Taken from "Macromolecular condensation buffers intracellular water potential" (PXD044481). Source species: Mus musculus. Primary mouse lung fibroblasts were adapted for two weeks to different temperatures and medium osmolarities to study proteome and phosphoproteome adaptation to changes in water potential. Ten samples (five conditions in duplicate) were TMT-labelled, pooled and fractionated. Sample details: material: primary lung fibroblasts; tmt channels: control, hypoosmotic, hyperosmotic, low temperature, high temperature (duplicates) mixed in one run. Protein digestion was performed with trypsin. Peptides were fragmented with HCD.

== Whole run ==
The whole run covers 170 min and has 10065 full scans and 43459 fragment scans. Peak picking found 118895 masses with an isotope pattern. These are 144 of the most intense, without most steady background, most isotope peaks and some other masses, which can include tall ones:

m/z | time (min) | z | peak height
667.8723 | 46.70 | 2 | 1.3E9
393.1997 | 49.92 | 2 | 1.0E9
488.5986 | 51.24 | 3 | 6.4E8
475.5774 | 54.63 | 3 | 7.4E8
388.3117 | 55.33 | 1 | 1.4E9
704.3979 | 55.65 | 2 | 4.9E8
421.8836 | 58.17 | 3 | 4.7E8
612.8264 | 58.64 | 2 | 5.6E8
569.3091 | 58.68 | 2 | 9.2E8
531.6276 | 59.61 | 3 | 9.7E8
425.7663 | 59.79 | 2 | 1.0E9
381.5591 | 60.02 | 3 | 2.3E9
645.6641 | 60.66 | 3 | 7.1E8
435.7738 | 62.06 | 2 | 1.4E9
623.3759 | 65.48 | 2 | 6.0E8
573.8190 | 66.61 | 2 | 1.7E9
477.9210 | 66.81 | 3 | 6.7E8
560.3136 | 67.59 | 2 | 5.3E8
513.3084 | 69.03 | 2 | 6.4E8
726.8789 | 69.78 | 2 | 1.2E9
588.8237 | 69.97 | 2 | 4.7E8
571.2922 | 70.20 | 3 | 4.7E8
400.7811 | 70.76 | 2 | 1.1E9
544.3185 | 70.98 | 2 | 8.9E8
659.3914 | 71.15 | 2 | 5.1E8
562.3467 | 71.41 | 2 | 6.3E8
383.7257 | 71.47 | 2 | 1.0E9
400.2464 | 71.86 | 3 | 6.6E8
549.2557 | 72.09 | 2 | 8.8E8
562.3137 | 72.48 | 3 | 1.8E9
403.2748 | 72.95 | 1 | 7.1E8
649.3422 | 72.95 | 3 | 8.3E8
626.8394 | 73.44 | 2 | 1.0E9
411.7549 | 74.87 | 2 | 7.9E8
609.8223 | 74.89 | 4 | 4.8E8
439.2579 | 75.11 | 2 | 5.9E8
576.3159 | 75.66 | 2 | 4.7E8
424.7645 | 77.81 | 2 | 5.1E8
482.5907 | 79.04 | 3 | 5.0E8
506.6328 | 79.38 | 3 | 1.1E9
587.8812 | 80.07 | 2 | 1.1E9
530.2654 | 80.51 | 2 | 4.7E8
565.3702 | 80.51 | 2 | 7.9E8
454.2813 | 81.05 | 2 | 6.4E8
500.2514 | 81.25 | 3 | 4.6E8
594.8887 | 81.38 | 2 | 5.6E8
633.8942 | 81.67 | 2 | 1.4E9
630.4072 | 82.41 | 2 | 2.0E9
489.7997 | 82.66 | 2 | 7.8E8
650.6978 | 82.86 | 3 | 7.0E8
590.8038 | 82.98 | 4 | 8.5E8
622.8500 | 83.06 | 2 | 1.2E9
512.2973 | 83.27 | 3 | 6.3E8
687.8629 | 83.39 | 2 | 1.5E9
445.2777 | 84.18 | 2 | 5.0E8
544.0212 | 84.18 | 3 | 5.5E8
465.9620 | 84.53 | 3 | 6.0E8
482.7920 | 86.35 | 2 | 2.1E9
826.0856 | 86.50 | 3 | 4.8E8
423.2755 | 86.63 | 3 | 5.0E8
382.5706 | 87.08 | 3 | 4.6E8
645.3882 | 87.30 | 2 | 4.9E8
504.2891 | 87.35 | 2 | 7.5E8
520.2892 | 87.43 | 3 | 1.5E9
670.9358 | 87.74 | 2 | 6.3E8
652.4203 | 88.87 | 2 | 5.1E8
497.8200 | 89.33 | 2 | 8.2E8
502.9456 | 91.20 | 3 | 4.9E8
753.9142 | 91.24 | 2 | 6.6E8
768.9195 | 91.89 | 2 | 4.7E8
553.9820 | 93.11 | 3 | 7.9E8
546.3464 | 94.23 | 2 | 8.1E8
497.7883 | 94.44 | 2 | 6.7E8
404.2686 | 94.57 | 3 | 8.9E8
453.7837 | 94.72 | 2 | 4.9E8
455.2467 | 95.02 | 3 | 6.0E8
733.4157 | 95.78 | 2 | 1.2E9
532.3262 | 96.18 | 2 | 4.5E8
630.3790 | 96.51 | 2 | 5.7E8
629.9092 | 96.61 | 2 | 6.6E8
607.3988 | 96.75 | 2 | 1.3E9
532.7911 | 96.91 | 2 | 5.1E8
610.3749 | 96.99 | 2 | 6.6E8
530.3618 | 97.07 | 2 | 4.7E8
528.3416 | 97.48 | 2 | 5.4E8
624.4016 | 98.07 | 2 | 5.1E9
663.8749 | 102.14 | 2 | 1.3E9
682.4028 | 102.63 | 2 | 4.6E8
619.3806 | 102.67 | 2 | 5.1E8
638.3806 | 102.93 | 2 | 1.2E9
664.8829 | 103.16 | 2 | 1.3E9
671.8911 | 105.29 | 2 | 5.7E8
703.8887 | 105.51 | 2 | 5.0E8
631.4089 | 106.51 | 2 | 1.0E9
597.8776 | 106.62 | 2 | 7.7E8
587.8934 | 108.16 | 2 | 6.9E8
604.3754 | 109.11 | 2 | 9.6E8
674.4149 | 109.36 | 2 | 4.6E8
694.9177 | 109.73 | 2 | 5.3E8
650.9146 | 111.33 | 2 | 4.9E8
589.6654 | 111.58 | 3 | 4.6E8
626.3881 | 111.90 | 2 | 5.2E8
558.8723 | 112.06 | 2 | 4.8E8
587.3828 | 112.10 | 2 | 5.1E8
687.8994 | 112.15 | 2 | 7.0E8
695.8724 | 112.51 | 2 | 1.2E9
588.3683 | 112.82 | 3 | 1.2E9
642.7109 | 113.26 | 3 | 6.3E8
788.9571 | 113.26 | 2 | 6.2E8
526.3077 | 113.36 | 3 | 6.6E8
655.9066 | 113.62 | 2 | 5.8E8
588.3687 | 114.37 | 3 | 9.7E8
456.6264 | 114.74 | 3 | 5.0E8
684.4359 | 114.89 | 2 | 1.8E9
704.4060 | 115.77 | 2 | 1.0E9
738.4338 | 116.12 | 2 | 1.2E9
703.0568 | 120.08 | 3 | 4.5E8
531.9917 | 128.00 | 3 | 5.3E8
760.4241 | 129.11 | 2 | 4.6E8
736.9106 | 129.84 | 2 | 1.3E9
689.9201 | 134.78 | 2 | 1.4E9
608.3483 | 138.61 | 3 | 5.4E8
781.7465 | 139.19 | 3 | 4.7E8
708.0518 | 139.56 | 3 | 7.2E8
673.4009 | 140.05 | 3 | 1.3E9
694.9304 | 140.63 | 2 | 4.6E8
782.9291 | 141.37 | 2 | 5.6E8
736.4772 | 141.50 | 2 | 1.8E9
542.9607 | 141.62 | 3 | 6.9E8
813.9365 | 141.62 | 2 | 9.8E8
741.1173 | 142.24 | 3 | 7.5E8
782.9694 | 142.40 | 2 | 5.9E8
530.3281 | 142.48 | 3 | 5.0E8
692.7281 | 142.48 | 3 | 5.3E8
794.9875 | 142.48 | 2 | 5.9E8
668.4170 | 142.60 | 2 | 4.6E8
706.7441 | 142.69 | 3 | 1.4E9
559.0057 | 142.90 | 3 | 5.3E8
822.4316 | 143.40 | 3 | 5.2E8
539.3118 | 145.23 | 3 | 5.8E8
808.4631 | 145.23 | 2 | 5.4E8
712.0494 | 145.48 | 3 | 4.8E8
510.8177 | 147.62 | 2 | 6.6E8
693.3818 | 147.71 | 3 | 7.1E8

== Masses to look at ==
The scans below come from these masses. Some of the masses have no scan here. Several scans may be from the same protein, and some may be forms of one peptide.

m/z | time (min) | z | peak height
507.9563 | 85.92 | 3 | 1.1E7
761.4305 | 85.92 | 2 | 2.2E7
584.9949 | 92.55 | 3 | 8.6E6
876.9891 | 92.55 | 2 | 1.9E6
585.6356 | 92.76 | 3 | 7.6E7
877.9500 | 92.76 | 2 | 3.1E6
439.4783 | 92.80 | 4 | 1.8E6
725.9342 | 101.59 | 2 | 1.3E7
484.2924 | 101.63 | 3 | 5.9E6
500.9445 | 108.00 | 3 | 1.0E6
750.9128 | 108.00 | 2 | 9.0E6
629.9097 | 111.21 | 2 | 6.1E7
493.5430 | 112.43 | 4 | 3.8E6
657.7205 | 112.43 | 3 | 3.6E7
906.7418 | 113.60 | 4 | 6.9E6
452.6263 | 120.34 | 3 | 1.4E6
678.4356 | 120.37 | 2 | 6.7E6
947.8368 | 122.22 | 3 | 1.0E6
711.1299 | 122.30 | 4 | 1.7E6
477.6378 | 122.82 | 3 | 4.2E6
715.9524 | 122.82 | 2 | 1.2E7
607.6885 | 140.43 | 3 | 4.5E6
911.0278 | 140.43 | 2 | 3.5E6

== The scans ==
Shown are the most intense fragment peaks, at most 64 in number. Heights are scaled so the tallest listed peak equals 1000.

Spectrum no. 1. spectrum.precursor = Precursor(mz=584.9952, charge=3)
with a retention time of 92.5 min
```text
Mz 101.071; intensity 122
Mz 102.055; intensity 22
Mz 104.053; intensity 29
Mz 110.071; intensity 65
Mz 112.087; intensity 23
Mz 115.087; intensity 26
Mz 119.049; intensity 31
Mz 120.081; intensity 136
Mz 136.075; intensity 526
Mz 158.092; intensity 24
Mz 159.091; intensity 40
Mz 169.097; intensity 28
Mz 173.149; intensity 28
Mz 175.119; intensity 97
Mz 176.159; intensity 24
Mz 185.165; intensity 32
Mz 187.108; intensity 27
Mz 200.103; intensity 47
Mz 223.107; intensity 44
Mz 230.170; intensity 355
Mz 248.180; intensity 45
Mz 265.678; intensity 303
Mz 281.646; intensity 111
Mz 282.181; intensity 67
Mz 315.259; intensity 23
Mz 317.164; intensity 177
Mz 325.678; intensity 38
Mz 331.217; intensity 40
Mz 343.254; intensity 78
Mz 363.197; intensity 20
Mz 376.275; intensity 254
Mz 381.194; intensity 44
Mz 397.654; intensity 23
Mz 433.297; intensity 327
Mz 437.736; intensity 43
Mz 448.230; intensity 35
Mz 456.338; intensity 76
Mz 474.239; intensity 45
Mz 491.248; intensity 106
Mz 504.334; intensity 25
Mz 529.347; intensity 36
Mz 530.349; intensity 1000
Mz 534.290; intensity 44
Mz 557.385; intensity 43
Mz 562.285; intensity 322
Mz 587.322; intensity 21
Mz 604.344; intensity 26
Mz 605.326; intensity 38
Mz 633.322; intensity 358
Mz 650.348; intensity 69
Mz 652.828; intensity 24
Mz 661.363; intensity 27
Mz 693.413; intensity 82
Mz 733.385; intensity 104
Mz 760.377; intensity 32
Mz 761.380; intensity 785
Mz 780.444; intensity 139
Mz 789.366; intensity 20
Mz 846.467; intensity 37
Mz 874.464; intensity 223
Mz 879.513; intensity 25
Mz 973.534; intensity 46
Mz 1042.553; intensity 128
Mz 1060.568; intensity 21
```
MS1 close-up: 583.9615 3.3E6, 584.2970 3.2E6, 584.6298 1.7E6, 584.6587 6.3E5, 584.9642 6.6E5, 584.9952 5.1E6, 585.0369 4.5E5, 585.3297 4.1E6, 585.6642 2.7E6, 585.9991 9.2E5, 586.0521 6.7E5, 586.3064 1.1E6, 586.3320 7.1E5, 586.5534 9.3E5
Fragment annotation: 101.071 (Q immonium) | 136.075 (Y immonium) | 169.097 (internal VS-18) | 187.108 (internal VS) | 200.103 (internal AQ) | 230.170 (cleaved tag) | 265.678 (y3^2) | 331.217 (b1) | 376.275 (y1) | 433.297 (y2) | 491.248 (b2) | 530.349 (y3) | 534.290 (a3) | 562.285 (b3) | 605.326 (a4) | 633.322 (b4) | 693.413 (y4) | 733.385 (a5) | 761.380 (b5) | 780.444 (y5) | 846.467 (a6) | 874.464 (b6) | 879.513 (y6) | 973.534 (b7) | 1042.553 (b8-18) | 1060.568 (b8)
Best candidate: [+229.1629]-TC[+57.0215]AAQLVSYPGK[+229.1629]
ID confidence: 99%
Source protein: Nuclear cap-binding protein subunit 1 (Ncbp1, Q3UYV9)

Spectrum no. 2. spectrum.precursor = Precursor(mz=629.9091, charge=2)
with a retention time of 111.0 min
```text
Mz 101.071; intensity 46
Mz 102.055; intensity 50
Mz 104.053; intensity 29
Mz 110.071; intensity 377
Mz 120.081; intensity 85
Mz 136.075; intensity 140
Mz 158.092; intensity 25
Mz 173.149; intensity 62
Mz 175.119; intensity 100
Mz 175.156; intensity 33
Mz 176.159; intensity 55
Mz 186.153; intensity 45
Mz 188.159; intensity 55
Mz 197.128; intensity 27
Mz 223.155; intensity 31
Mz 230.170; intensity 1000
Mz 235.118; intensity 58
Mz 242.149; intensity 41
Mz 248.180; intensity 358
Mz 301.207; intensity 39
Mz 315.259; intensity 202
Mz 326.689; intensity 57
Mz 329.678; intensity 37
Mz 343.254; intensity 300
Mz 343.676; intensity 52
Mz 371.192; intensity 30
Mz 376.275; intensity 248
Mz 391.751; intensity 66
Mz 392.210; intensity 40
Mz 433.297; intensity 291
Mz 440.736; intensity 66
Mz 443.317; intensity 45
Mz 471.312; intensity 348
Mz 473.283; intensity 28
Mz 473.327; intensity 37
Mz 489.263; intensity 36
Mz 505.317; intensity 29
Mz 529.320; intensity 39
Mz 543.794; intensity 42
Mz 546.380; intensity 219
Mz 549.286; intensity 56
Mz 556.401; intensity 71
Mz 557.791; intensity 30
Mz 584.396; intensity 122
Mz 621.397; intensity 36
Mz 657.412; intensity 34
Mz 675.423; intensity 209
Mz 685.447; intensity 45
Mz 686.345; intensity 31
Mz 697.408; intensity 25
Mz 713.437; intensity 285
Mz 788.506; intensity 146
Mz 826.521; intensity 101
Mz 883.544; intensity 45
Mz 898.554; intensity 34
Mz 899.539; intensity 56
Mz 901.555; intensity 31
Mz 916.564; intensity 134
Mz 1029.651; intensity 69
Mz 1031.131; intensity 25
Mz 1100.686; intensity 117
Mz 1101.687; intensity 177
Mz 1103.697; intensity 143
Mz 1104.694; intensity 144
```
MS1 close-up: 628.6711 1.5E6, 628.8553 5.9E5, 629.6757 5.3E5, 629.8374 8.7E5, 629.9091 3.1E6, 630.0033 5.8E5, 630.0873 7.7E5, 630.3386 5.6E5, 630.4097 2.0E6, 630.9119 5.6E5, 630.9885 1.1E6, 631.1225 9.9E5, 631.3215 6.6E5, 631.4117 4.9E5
Fragment annotation: 101.071 (Q immonium) | 102.055 (E immonium) | 230.170 (cleaved tag) | 242.149 (internal QI) | 315.259 (a1) | 343.254 (b1) | 371.192 (internal QIE) | 376.275 (y1) | 433.297 (y2) | 443.317 (a2) | 471.312 (b2) | 546.380 (y3) | 556.401 (a3) | 584.396 (b3) | 621.397 (parent-17^2) | 657.412 (y4-18) | 675.423 (y4) | 685.447 (a4) | 713.437 (b4) | 788.506 (y5) | 826.521 (b5) | 883.544 (b6) | 898.554 (y6-18) | 899.539 (y6-17) | 916.564 (y6)
Best candidate: [+229.1629]-LQIELGK[+229.1629]
ID confidence: 70%
Alternatives: [+229.1629]-LQIEIGK[+229.1629] [15%]; [+229.1629]-LQLEIGK[+229.1629] [15%]
Source protein: Lamin-B1 (Lmnb1, P14733) (or a close relative)

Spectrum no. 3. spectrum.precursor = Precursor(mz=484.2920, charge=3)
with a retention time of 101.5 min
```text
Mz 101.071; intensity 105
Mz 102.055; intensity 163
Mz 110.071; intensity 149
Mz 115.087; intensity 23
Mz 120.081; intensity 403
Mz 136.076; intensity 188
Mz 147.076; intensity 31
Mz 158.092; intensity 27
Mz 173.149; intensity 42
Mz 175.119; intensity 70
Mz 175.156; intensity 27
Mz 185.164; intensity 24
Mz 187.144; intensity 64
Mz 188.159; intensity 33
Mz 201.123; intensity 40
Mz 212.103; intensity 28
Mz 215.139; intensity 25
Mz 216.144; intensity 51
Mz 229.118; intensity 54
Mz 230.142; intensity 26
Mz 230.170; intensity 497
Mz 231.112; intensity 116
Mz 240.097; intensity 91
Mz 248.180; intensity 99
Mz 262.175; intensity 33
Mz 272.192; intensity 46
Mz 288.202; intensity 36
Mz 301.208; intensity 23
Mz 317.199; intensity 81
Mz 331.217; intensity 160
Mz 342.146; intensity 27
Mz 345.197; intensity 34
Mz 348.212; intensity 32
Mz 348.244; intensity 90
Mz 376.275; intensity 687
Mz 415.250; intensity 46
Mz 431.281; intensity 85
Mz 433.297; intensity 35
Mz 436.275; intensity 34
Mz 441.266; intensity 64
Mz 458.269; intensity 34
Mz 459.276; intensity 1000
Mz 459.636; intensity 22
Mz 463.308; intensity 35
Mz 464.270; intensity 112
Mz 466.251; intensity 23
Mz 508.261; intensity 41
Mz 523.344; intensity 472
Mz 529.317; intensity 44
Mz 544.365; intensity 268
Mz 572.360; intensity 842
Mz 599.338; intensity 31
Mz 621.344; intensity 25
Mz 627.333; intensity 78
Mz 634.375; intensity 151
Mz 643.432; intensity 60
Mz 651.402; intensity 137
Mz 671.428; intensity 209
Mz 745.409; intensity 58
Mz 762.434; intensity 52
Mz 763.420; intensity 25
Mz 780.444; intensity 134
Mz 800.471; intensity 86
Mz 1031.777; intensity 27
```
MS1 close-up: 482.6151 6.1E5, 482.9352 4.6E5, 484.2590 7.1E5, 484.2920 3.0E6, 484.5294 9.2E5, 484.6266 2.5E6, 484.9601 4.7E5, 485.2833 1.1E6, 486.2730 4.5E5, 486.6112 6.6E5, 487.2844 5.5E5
Fragment annotation: 101.071 (Q immonium) | 102.055 (E immonium) | 120.081 (F immonium) | 201.123 (internal VE-28) | 229.118 (internal VE) | 230.170 (cleaved tag) | 262.175 (y2^2) | 331.217 (b1) | 376.275 (y1) | 431.281 (a2) | 441.266 (b2-18) | 459.276 (b2) | 523.344 (y2) | 544.365 (a3) | 572.360 (b3) | 634.375 (y3-17) | 643.432 (a4) | 651.402 (y3) | 671.428 (b4) | 762.434 (y4-18) | 763.420 (y4-17) | 780.444 (y4) | 800.471 (b5)
Best candidate: [+229.1629]-TQLVEQFK[+229.1629]
ID confidence: 99%
Source protein: SLIT-ROBO Rho GTPase-activating protein 3 (Srgap3, Q812A2)

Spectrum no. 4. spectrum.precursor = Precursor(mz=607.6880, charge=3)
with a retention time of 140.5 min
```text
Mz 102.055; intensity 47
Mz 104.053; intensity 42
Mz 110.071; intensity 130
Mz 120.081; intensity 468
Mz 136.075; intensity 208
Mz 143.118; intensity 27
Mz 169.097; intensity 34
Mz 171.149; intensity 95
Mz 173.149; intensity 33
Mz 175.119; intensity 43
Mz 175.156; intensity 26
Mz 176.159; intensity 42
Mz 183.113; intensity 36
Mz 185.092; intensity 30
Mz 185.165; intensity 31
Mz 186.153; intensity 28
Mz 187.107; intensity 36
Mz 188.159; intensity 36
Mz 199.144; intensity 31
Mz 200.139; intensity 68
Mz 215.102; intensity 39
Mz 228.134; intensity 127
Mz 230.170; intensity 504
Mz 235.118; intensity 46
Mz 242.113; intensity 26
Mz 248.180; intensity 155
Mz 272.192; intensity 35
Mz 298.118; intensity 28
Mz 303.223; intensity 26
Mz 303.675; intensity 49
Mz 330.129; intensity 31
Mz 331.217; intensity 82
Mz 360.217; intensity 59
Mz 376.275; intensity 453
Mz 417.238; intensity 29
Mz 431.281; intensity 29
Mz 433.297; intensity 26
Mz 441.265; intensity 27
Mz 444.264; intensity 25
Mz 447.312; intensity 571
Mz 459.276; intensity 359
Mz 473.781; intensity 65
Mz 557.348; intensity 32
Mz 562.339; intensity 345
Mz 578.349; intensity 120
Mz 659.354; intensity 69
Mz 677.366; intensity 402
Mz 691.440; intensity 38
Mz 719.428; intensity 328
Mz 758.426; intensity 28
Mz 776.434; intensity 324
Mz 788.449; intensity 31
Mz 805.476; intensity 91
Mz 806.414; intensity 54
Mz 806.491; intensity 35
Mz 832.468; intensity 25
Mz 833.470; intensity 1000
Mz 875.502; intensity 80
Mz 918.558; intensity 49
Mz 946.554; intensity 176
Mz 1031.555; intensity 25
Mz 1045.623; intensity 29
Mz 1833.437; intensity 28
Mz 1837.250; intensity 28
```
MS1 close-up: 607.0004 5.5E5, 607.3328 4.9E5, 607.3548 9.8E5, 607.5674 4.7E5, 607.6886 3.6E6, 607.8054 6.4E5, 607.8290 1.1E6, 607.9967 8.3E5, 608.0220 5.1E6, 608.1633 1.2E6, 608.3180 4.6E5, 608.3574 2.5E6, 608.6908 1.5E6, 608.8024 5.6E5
Fragment annotation: 120.081 (F immonium) | 171.149 (internal VV-28) | 187.107 (internal VD-28) | 199.144 (internal VV) | 200.139 (internal LN-28) | 215.102 (internal VD) | 228.134 (internal LN) | 230.170 (cleaved tag) | 303.223 (a1) | 330.129 (internal VDD) | 331.217 (b1) | 376.275 (y1) | 431.281 (a2) | 441.265 (b2-18) | 447.312 (y2) | 459.276 (b2) | 562.339 (y3) | 578.349 (a3) | 659.354 (y4-18) | 677.366 (y4) | 719.428 (b4) | 758.426 (y5-18) | 776.434 (y5) | 805.476 (a5) | 833.470 (b5) | 875.502 (y6) | 918.558 (a6) | 946.554 (b6) | 1045.623 (b7)
Best candidate: [+229.1629]-TQFLNIVVDDAK[+229.1629]
ID confidence: 99%
Source protein: Interferon gamma inducible protein 47 (Ifi47, Q99M59)

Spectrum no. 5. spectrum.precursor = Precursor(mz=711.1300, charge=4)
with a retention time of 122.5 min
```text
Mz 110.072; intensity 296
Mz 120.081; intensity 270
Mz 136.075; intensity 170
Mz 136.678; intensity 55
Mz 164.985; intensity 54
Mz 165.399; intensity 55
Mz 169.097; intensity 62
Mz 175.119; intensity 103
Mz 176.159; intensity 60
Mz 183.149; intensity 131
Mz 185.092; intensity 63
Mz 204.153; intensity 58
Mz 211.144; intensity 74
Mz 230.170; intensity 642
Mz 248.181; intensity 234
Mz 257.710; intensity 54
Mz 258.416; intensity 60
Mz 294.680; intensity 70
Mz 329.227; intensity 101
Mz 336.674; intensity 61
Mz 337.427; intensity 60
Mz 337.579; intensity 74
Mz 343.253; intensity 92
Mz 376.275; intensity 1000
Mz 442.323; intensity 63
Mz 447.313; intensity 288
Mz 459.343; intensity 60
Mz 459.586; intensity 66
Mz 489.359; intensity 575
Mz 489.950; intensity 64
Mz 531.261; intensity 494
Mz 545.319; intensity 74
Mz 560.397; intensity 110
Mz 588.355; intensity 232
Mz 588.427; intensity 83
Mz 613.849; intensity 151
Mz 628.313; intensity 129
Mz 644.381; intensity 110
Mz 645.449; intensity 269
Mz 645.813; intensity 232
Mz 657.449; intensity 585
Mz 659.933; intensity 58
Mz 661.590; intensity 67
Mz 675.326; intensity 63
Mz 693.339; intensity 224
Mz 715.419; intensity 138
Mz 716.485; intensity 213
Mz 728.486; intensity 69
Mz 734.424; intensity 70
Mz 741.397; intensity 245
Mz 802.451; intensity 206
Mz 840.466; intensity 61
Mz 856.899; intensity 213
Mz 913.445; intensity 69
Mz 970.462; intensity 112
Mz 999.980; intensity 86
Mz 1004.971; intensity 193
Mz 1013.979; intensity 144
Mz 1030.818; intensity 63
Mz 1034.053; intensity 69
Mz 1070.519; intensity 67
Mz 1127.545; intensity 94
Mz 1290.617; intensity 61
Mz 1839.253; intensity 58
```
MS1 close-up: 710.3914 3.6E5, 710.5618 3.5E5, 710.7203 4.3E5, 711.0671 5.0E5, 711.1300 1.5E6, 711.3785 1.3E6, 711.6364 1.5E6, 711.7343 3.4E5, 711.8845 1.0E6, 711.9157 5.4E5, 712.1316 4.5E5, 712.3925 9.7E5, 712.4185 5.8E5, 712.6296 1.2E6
Fragment annotation: 230.170 (cleaved tag) | 376.275 (y1) | 489.359 (y2) | 531.261 (b3) | 588.427 (y3) | 628.313 (b4) | 645.449 (y4) | 716.485 (y5) | 741.397 (b5) | 840.466 (b6) | 856.899 (b13^2) | 913.445 (b14^2) | 970.462 (b15^2) | 1004.971 (b16-18^2) | 1013.979 (b16^2) | 1070.519 (b8) | 1127.545 (b19^2)
Best candidate: [+229.1629]-GEDPLVDDQNERDINSVAGVLK[+229.1629]
ID confidence: 99%
Source protein: SLIT-ROBO Rho GTPase-activating protein 3 (Srgap3, Q812A2)

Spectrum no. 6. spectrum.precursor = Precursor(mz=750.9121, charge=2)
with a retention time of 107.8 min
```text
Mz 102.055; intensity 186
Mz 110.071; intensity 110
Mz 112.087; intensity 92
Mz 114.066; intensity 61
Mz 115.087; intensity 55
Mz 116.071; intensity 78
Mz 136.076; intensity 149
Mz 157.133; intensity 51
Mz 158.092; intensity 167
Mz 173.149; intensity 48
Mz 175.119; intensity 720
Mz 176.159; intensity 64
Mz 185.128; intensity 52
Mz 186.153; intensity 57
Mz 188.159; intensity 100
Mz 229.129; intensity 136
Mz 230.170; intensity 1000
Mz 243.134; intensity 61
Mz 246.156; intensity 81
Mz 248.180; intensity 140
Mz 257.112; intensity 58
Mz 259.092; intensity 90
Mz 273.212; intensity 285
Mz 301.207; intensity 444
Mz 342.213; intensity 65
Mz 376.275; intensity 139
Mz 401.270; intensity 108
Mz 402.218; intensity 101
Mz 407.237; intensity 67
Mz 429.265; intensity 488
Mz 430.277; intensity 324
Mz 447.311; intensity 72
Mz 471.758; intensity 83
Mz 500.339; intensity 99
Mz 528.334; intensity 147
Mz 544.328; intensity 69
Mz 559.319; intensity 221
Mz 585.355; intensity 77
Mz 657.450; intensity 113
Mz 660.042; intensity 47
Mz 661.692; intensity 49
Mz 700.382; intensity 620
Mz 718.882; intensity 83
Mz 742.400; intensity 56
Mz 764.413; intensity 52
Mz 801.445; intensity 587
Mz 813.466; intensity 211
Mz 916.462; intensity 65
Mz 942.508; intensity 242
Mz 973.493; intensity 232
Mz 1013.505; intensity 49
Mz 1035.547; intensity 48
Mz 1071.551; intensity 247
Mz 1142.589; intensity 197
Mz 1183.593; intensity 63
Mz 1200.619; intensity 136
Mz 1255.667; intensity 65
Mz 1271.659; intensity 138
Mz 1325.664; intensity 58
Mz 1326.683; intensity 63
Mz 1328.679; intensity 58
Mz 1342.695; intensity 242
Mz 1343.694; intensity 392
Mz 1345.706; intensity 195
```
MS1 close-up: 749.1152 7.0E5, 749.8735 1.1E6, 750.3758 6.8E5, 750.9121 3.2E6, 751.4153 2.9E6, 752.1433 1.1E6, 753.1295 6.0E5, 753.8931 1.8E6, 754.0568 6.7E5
Fragment annotation: 102.055 (E immonium) | 112.087 (R-17 immonium) | 157.133 (internal AL-28) | 158.092 (y1-17) | 175.119 (y1) | 185.128 (internal AL) | 229.129 (y2-17) | 230.170 (cleaved tag) | 243.134 (internal LE) | 246.156 (y2) | 259.092 (internal EE) | 273.212 (a1) | 301.207 (b1) | 342.213 (y3-17) | 401.270 (a2) | 429.265 (b2) | 430.277 (y4) | 500.339 (a3) | 528.334 (b3) | 559.319 (y5) | 585.355 (b4) | 700.382 (b5) | 742.400 (parent-17^2) | 801.445 (y7) | 813.466 (b6) | 942.508 (b7) | 973.493 (y9) | 1071.551 (b8) | 1142.589 (b9) | 1183.593 (y11-17) | 1200.619 (y11) | 1255.667 (b10)
Best candidate: [+229.1629]-AQVGDLEEALAR
ID confidence: 99%
Source protein: Coiled-coil domain-containing protein 102A (Ccdc102a, Q3TMW1)

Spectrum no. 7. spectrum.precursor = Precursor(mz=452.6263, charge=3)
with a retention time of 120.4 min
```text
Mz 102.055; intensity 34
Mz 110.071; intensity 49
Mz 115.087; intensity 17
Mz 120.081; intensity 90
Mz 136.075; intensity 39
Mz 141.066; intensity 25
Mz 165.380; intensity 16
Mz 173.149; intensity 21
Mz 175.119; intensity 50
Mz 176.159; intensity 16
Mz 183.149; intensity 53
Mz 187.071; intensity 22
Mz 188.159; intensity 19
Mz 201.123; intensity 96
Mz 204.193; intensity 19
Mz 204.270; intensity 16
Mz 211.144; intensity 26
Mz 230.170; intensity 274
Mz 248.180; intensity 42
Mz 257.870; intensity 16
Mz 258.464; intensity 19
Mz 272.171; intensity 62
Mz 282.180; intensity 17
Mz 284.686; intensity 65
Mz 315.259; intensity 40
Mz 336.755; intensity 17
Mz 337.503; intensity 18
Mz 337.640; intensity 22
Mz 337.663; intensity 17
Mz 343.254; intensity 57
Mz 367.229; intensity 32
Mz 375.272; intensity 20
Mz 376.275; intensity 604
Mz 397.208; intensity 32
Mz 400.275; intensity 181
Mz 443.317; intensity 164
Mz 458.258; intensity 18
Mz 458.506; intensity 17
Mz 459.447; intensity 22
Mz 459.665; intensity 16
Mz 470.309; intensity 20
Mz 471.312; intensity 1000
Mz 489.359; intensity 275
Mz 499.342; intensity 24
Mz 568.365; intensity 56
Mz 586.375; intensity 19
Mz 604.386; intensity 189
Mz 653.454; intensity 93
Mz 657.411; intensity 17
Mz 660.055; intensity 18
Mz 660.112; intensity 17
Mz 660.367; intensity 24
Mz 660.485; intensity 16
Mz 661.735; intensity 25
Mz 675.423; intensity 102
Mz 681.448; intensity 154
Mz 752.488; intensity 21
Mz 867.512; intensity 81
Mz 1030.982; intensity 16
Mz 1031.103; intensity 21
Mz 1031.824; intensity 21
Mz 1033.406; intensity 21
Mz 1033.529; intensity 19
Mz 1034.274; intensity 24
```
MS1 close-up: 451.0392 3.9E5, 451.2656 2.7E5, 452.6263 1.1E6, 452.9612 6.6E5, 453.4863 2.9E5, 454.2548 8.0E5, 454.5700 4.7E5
Fragment annotation: 183.149 (internal PL-28) | 187.071 (internal AD) | 211.144 (internal PL) | 230.170 (cleaved tag) | 282.180 (internal APL) | 315.259 (a1) | 343.254 (b1) | 376.275 (y1) | 397.208 (internal PLAD) | 400.275 (b2) | 443.317 (a3) | 471.312 (b3) | 489.359 (y2) | 568.365 (b4) | 586.375 (y3-18) | 604.386 (y3) | 653.454 (a5) | 657.411 (y4-18) | 675.423 (y4) | 681.448 (b5) | 752.488 (b6) | 867.512 (b7)
Best candidate: [+229.1629]-LGAPLADIK[+229.1629]
ID confidence: 99%
Source protein: Interferon gamma inducible protein 47 (Ifi47, Q99M59)

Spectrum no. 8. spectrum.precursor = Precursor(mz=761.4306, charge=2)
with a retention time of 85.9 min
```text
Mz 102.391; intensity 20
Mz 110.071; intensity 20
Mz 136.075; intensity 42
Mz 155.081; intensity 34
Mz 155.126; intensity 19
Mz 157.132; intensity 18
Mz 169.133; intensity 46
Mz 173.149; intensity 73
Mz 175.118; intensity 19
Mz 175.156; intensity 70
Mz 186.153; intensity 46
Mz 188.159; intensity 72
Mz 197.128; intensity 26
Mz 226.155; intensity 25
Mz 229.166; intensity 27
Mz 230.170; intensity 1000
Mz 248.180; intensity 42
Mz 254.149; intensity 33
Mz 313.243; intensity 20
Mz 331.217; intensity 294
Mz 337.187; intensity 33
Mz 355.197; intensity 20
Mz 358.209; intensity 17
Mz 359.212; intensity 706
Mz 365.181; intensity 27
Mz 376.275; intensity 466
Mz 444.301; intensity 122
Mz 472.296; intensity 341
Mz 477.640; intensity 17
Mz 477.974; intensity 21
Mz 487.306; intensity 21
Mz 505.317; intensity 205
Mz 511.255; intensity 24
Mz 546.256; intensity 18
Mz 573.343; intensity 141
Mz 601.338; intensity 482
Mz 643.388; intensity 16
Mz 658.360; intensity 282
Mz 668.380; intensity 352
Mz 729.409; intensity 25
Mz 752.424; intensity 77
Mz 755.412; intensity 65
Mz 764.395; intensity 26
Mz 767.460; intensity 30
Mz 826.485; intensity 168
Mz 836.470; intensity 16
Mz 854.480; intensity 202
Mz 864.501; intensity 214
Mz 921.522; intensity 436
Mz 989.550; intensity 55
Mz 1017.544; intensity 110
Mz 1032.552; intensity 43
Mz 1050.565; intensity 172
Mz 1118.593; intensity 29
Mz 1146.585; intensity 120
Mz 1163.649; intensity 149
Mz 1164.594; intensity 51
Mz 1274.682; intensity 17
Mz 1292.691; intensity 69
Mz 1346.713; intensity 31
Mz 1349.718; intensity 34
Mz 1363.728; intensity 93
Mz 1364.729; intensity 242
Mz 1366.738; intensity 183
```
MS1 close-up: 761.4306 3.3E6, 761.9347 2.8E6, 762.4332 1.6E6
Fragment annotation: 136.075 (Y immonium) | 155.081 (internal GP) | 169.133 (internal PV-28) | 197.128 (internal PV) | 230.170 (cleaved tag) | 254.149 (internal GPV) | 331.217 (a1) | 359.212 (b1) | 376.275 (y1) | 444.301 (a2) | 472.296 (b2) | 487.306 (y2-18) | 505.317 (y2) | 573.343 (a3) | 601.338 (b3) | 658.360 (b4) | 668.380 (y3) | 752.424 (parent-18^2) | 755.412 (b5) | 826.485 (a6) | 836.470 (b6-18) | 854.480 (b6) | 864.501 (y5) | 921.522 (y6) | 989.550 (a7) | 1017.544 (b7) | 1032.552 (y7-18) | 1050.565 (y7) | 1118.593 (a8) | 1146.585 (b8) | 1163.649 (y8)
Best candidate: [+229.1629]-ELEGPVYEK[+229.1629]
ID confidence: 99%
Source protein: SLIT-ROBO Rho GTPase-activating protein 3 (Srgap3, Q812A2)

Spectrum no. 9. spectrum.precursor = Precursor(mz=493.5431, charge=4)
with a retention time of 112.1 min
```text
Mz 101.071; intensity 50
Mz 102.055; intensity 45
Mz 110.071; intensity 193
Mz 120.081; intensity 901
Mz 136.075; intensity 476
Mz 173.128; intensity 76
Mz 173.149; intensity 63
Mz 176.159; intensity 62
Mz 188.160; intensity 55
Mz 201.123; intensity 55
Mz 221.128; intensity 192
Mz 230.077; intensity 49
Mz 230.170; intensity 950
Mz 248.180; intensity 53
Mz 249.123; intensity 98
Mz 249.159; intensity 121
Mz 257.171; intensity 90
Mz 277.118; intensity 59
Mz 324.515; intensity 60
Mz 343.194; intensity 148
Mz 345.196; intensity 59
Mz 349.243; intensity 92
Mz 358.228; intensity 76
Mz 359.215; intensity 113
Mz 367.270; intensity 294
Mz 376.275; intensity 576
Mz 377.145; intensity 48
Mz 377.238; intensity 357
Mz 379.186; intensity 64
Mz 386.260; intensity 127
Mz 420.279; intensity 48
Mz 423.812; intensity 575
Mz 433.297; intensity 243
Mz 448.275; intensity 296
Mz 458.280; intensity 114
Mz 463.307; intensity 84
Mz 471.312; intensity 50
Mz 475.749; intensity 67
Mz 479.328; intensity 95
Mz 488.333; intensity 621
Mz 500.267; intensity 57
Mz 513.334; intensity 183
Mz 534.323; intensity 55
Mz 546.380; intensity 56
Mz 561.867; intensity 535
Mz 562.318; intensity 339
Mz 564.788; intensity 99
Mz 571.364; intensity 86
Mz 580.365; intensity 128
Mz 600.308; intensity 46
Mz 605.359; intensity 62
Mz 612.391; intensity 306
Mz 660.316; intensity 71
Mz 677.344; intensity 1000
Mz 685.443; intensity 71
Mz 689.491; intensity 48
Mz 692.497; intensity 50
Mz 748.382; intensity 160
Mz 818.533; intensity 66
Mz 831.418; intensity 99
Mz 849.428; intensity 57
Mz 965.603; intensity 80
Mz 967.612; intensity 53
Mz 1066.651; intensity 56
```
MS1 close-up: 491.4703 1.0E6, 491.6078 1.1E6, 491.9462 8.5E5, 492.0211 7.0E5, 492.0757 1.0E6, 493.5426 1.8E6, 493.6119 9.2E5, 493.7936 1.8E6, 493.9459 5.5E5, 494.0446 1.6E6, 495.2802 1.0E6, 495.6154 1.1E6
Fragment annotation: 102.055 (E immonium) | 120.081 (F immonium) | 221.128 (internal TF-28) | 230.077 (internal ND) | 230.170 (cleaved tag) | 249.123 (internal TF) | 277.118 (internal FE) | 349.243 (a1) | 367.270 (y2^2) | 376.275 (y1) | 377.238 (b1) | 420.279 (a2) | 423.812 (y3^2) | 448.275 (b2) | 479.328 (y4-18^2) | 488.333 (y4^2) | 534.323 (a3) | 561.867 (y5^2) | 562.318 (b3) | 612.391 (y6^2) | 660.316 (b4-17) | 677.344 (b4) | 748.382 (b5) | 831.418 (b6-18) | 849.428 (b6)
Best candidate: [+229.1629]-FANDATFEIK[+229.1629]K[+229.1629]
ID confidence: 99%
Source protein: Pyruvate dehydrogenase E1 component subunit alpha, somatic form, mitochondrial (Pdha1, P35486)

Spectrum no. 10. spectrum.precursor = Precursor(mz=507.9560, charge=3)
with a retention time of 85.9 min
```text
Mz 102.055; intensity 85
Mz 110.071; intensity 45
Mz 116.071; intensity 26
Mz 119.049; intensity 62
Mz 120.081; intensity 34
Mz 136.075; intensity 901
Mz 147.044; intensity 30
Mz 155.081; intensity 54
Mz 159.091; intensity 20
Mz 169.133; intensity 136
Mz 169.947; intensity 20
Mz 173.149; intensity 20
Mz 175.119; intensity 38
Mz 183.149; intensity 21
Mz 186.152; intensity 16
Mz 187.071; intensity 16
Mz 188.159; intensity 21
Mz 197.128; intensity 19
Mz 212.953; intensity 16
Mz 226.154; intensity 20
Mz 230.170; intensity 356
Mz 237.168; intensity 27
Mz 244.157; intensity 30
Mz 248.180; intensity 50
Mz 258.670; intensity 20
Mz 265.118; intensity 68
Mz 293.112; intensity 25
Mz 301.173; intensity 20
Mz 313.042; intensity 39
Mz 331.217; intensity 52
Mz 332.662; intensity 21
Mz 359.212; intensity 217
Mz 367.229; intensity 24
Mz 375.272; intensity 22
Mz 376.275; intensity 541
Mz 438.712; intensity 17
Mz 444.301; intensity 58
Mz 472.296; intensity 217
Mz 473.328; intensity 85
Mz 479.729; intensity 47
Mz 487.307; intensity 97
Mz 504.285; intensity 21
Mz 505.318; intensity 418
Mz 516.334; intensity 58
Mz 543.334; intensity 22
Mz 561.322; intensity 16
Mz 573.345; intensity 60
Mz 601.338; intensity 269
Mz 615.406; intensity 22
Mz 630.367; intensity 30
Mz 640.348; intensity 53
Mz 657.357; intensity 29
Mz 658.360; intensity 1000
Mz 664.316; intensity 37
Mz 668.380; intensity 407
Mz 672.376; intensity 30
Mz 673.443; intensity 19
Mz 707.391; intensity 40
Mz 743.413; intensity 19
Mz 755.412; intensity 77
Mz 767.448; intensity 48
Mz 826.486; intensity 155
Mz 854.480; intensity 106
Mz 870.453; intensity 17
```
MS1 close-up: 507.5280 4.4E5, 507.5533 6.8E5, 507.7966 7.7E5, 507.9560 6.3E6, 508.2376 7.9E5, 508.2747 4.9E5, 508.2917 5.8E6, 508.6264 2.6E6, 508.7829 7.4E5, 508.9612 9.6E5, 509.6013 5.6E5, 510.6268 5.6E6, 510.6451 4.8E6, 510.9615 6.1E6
The same neutral mass as scan 8, at another charge and at about the same time. Shared peaks include that scan's b2, b3, b4, b5, b6, y1, y2 and y3.
Fragment annotation: 102.055 (E immonium) | 136.075 (Y immonium) | 155.081 (internal GP) | 169.133 (internal PV-28) | 187.071 (internal EG) | 197.128 (internal PV) | 230.170 (cleaved tag) | 244.157 (y2-18^2) | 265.118 (internal YE-28) | 293.112 (internal YE) | 331.217 (a1) | 359.212 (b1) | 376.275 (y1) | 444.301 (a2) | 472.296 (b2) | 487.307 (y2-18) | 505.318 (y2) | 573.345 (a3) | 601.338 (b3) | 630.367 (a4) | 640.348 (b4-18) | 658.360 (b4) | 668.380 (y3) | 755.412 (b5) | 767.448 (y4) | 826.486 (a6) | 854.480 (b6)
Best candidate: [+229.1629]-ELEGPVYEK[+229.1629]
ID confidence: 99%
Source protein: SLIT-ROBO Rho GTPase-activating protein 3 (Srgap3, Q812A2)

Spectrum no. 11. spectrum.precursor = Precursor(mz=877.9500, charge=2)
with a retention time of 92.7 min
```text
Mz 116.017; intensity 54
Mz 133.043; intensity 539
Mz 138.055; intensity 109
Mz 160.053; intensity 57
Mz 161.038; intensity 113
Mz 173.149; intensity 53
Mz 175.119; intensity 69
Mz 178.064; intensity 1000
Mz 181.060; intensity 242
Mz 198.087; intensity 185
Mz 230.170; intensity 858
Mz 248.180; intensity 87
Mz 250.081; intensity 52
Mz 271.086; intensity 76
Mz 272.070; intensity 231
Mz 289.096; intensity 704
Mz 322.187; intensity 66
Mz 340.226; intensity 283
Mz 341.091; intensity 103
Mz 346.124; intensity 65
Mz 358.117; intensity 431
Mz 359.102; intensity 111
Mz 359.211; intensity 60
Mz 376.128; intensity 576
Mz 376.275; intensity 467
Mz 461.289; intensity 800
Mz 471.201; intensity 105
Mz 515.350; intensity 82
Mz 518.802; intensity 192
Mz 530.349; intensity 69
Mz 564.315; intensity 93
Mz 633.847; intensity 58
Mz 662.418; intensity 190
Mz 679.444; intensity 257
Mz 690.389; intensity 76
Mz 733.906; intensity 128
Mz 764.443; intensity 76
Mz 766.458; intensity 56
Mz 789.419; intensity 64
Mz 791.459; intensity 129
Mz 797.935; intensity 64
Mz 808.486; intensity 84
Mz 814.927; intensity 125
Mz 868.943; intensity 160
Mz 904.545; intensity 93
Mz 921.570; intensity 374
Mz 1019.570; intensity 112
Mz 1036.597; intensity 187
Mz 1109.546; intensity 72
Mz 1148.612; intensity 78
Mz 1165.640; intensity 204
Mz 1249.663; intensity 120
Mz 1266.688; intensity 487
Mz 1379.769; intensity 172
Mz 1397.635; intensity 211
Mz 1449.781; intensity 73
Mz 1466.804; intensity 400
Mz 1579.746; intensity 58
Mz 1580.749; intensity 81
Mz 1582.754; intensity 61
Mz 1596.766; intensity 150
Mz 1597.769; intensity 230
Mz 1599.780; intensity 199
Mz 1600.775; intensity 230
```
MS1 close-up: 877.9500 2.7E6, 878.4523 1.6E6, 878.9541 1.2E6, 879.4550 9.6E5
Fragment annotation: 133.043 (a1) | 230.170 (cleaved tag) | 271.086 (b2-18) | 272.070 (b2-17) | 289.096 (b2) | 346.124 (internal TED) | 358.117 (b3-18) | 359.102 (b3-17) | 376.128 (b3) | 376.275 (y1) | 471.201 (b4-18) | 515.350 (y2-17) | 518.802 (y6^2) | 633.847 (y8^2) | 662.418 (y3-17) | 679.444 (y3) | 690.389 (y9^2) | 733.906 (y10^2) | 789.419 (y11-17^2) | 791.459 (y4-17) | 797.935 (y11^2) | 808.486 (y4) | 868.943 (parent-18^2) | 904.545 (y5-17) | 921.570 (y5) | 1019.570 (y6-17) | 1036.597 (y6) | 1148.612 (y7-17) | 1165.640 (y7) | 1249.663 (y8-17) | 1266.688 (y8) | 1379.769 (y9) | 1449.781 (y10-17) | 1466.804 (y10)
Best candidate: C[+57.0215]QSLTEDLEFRK[+229.1629]
ID confidence: 99%
Source protein: Lamin-B1 (Lmnb1, P14733)

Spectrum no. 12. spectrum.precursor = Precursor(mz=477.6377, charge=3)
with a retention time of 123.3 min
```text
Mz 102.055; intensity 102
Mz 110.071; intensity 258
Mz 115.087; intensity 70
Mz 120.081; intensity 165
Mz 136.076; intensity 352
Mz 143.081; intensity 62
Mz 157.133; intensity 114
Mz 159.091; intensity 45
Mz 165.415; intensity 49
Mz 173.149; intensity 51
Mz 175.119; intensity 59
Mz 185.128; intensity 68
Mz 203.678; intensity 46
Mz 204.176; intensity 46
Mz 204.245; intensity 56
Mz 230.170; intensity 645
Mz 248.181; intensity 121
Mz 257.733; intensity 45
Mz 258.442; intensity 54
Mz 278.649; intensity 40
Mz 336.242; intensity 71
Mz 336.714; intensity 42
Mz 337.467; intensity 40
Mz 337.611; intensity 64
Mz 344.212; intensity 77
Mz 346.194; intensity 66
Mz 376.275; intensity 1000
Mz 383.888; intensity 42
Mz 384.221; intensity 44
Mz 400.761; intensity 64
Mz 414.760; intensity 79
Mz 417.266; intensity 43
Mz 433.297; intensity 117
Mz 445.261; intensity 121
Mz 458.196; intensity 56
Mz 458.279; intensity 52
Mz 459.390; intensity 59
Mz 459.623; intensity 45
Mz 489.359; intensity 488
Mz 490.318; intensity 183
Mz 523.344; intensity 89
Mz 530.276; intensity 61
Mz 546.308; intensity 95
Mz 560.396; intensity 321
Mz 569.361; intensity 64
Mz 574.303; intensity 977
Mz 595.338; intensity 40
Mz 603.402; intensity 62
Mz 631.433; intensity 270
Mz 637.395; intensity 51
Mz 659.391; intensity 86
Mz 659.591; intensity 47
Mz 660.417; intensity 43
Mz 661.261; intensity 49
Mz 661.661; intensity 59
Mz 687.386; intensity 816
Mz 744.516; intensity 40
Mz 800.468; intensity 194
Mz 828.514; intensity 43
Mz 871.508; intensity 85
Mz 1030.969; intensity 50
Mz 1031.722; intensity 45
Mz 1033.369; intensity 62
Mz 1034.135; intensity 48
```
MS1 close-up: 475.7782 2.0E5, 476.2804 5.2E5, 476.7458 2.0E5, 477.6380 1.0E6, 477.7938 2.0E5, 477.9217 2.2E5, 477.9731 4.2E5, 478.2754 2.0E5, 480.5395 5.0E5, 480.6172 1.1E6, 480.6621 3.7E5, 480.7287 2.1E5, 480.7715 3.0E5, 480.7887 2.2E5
Fragment annotation: 102.055 (E immonium) | 115.087 (internal AA-28) | 143.081 (internal AA) | 157.133 (internal LA-28) | 185.128 (internal LA) | 230.170 (cleaved tag) | 344.212 (b1) | 376.275 (y1) | 417.266 (a2) | 445.261 (b2) | 489.359 (y2) | 546.308 (a3) | 560.396 (y3) | 574.303 (b3) | 631.433 (y4) | 659.391 (a4) | 687.386 (b4) | 744.516 (y5) | 800.468 (b5) | 871.508 (b6)
Best candidate: [+229.1629]-NTEILAALK[+229.1629]
ID confidence: 99%
Source protein: Protein MON2 homolog (Mon2, Q80TL7)

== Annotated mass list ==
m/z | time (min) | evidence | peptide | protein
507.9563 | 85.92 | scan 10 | [+229.1629]-ELEGPVYEK[+229.1629] | Srgap3
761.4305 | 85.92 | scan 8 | [+229.1629]-ELEGPVYEK[+229.1629] | Srgap3
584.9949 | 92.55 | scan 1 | [+229.1629]-TC[+57.0215]AAQLVSYPGK[+229.1629] | Ncbp1
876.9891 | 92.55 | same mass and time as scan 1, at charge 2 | [+229.1629]-TC[+57.0215]AAQLVSYPGK[+229.1629] | Ncbp1
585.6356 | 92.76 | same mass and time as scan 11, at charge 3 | C[+57.0215]QSLTEDLEFRK[+229.1629] | Lmnb1
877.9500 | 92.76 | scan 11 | C[+57.0215]QSLTEDLEFRK[+229.1629] | Lmnb1
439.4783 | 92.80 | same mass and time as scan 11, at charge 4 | C[+57.0215]QSLTEDLEFRK[+229.1629] | Lmnb1
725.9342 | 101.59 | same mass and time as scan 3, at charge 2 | [+229.1629]-TQLVEQFK[+229.1629] | Srgap3
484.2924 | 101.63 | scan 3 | [+229.1629]-TQLVEQFK[+229.1629] | Srgap3
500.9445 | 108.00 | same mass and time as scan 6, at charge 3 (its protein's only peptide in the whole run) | [+229.1629]-AQVGDLEEALAR | Ccdc102a (rests on one peptide)
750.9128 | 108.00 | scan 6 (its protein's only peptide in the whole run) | [+229.1629]-AQVGDLEEALAR | Ccdc102a (rests on one peptide)
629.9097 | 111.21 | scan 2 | [+229.1629]-LQIELGK[+229.1629] (I or L uncertain) | Lmnb1 (or a close relative)
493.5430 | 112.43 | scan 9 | [+229.1629]-FANDATFEIK[+229.1629]K[+229.1629] | Pdha1
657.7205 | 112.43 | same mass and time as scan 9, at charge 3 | [+229.1629]-FANDATFEIK[+229.1629]K[+229.1629] | Pdha1
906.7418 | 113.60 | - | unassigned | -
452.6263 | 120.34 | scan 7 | [+229.1629]-LGAPLADIK[+229.1629] | Ifi47
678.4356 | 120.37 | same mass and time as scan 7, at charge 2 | [+229.1629]-LGAPLADIK[+229.1629] | Ifi47
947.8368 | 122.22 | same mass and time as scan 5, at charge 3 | [+229.1629]-GEDPLVDDQNERDINSVAGVLK[+229.1629] | Srgap3
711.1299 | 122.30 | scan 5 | [+229.1629]-GEDPLVDDQNERDINSVAGVLK[+229.1629] | Srgap3
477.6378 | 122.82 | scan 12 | [+229.1629]-NTEILAALK[+229.1629] | Mon2
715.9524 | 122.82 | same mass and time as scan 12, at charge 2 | [+229.1629]-NTEILAALK[+229.1629] | Mon2
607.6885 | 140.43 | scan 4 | [+229.1629]-TQFLNIVVDDAK[+229.1629] | Ifi47
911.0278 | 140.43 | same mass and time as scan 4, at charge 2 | [+229.1629]-TQFLNIVVDDAK[+229.1629] | Ifi47

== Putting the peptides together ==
- Scans 2 and 11: 2 peptides of Lamin-B1 (Lmnb1, P14733). These scans cover residues 104-110 and 199-210 of its 588 residues. 1 of the peptides could also come from a close relative.
- Scans 3, 5, 8 and 10: 3 peptides of SLIT-ROBO Rho GTPase-activating protein 3 (Srgap3, Q812A2). These scans cover residues 26-33, 560-581 and 699-707 of its 1099 residues.
- Scans 4 and 7: 2 peptides of Interferon gamma inducible protein 47 (Ifi47, Q99M59). These scans cover residues 339-347 and 397-408 of its 420 residues.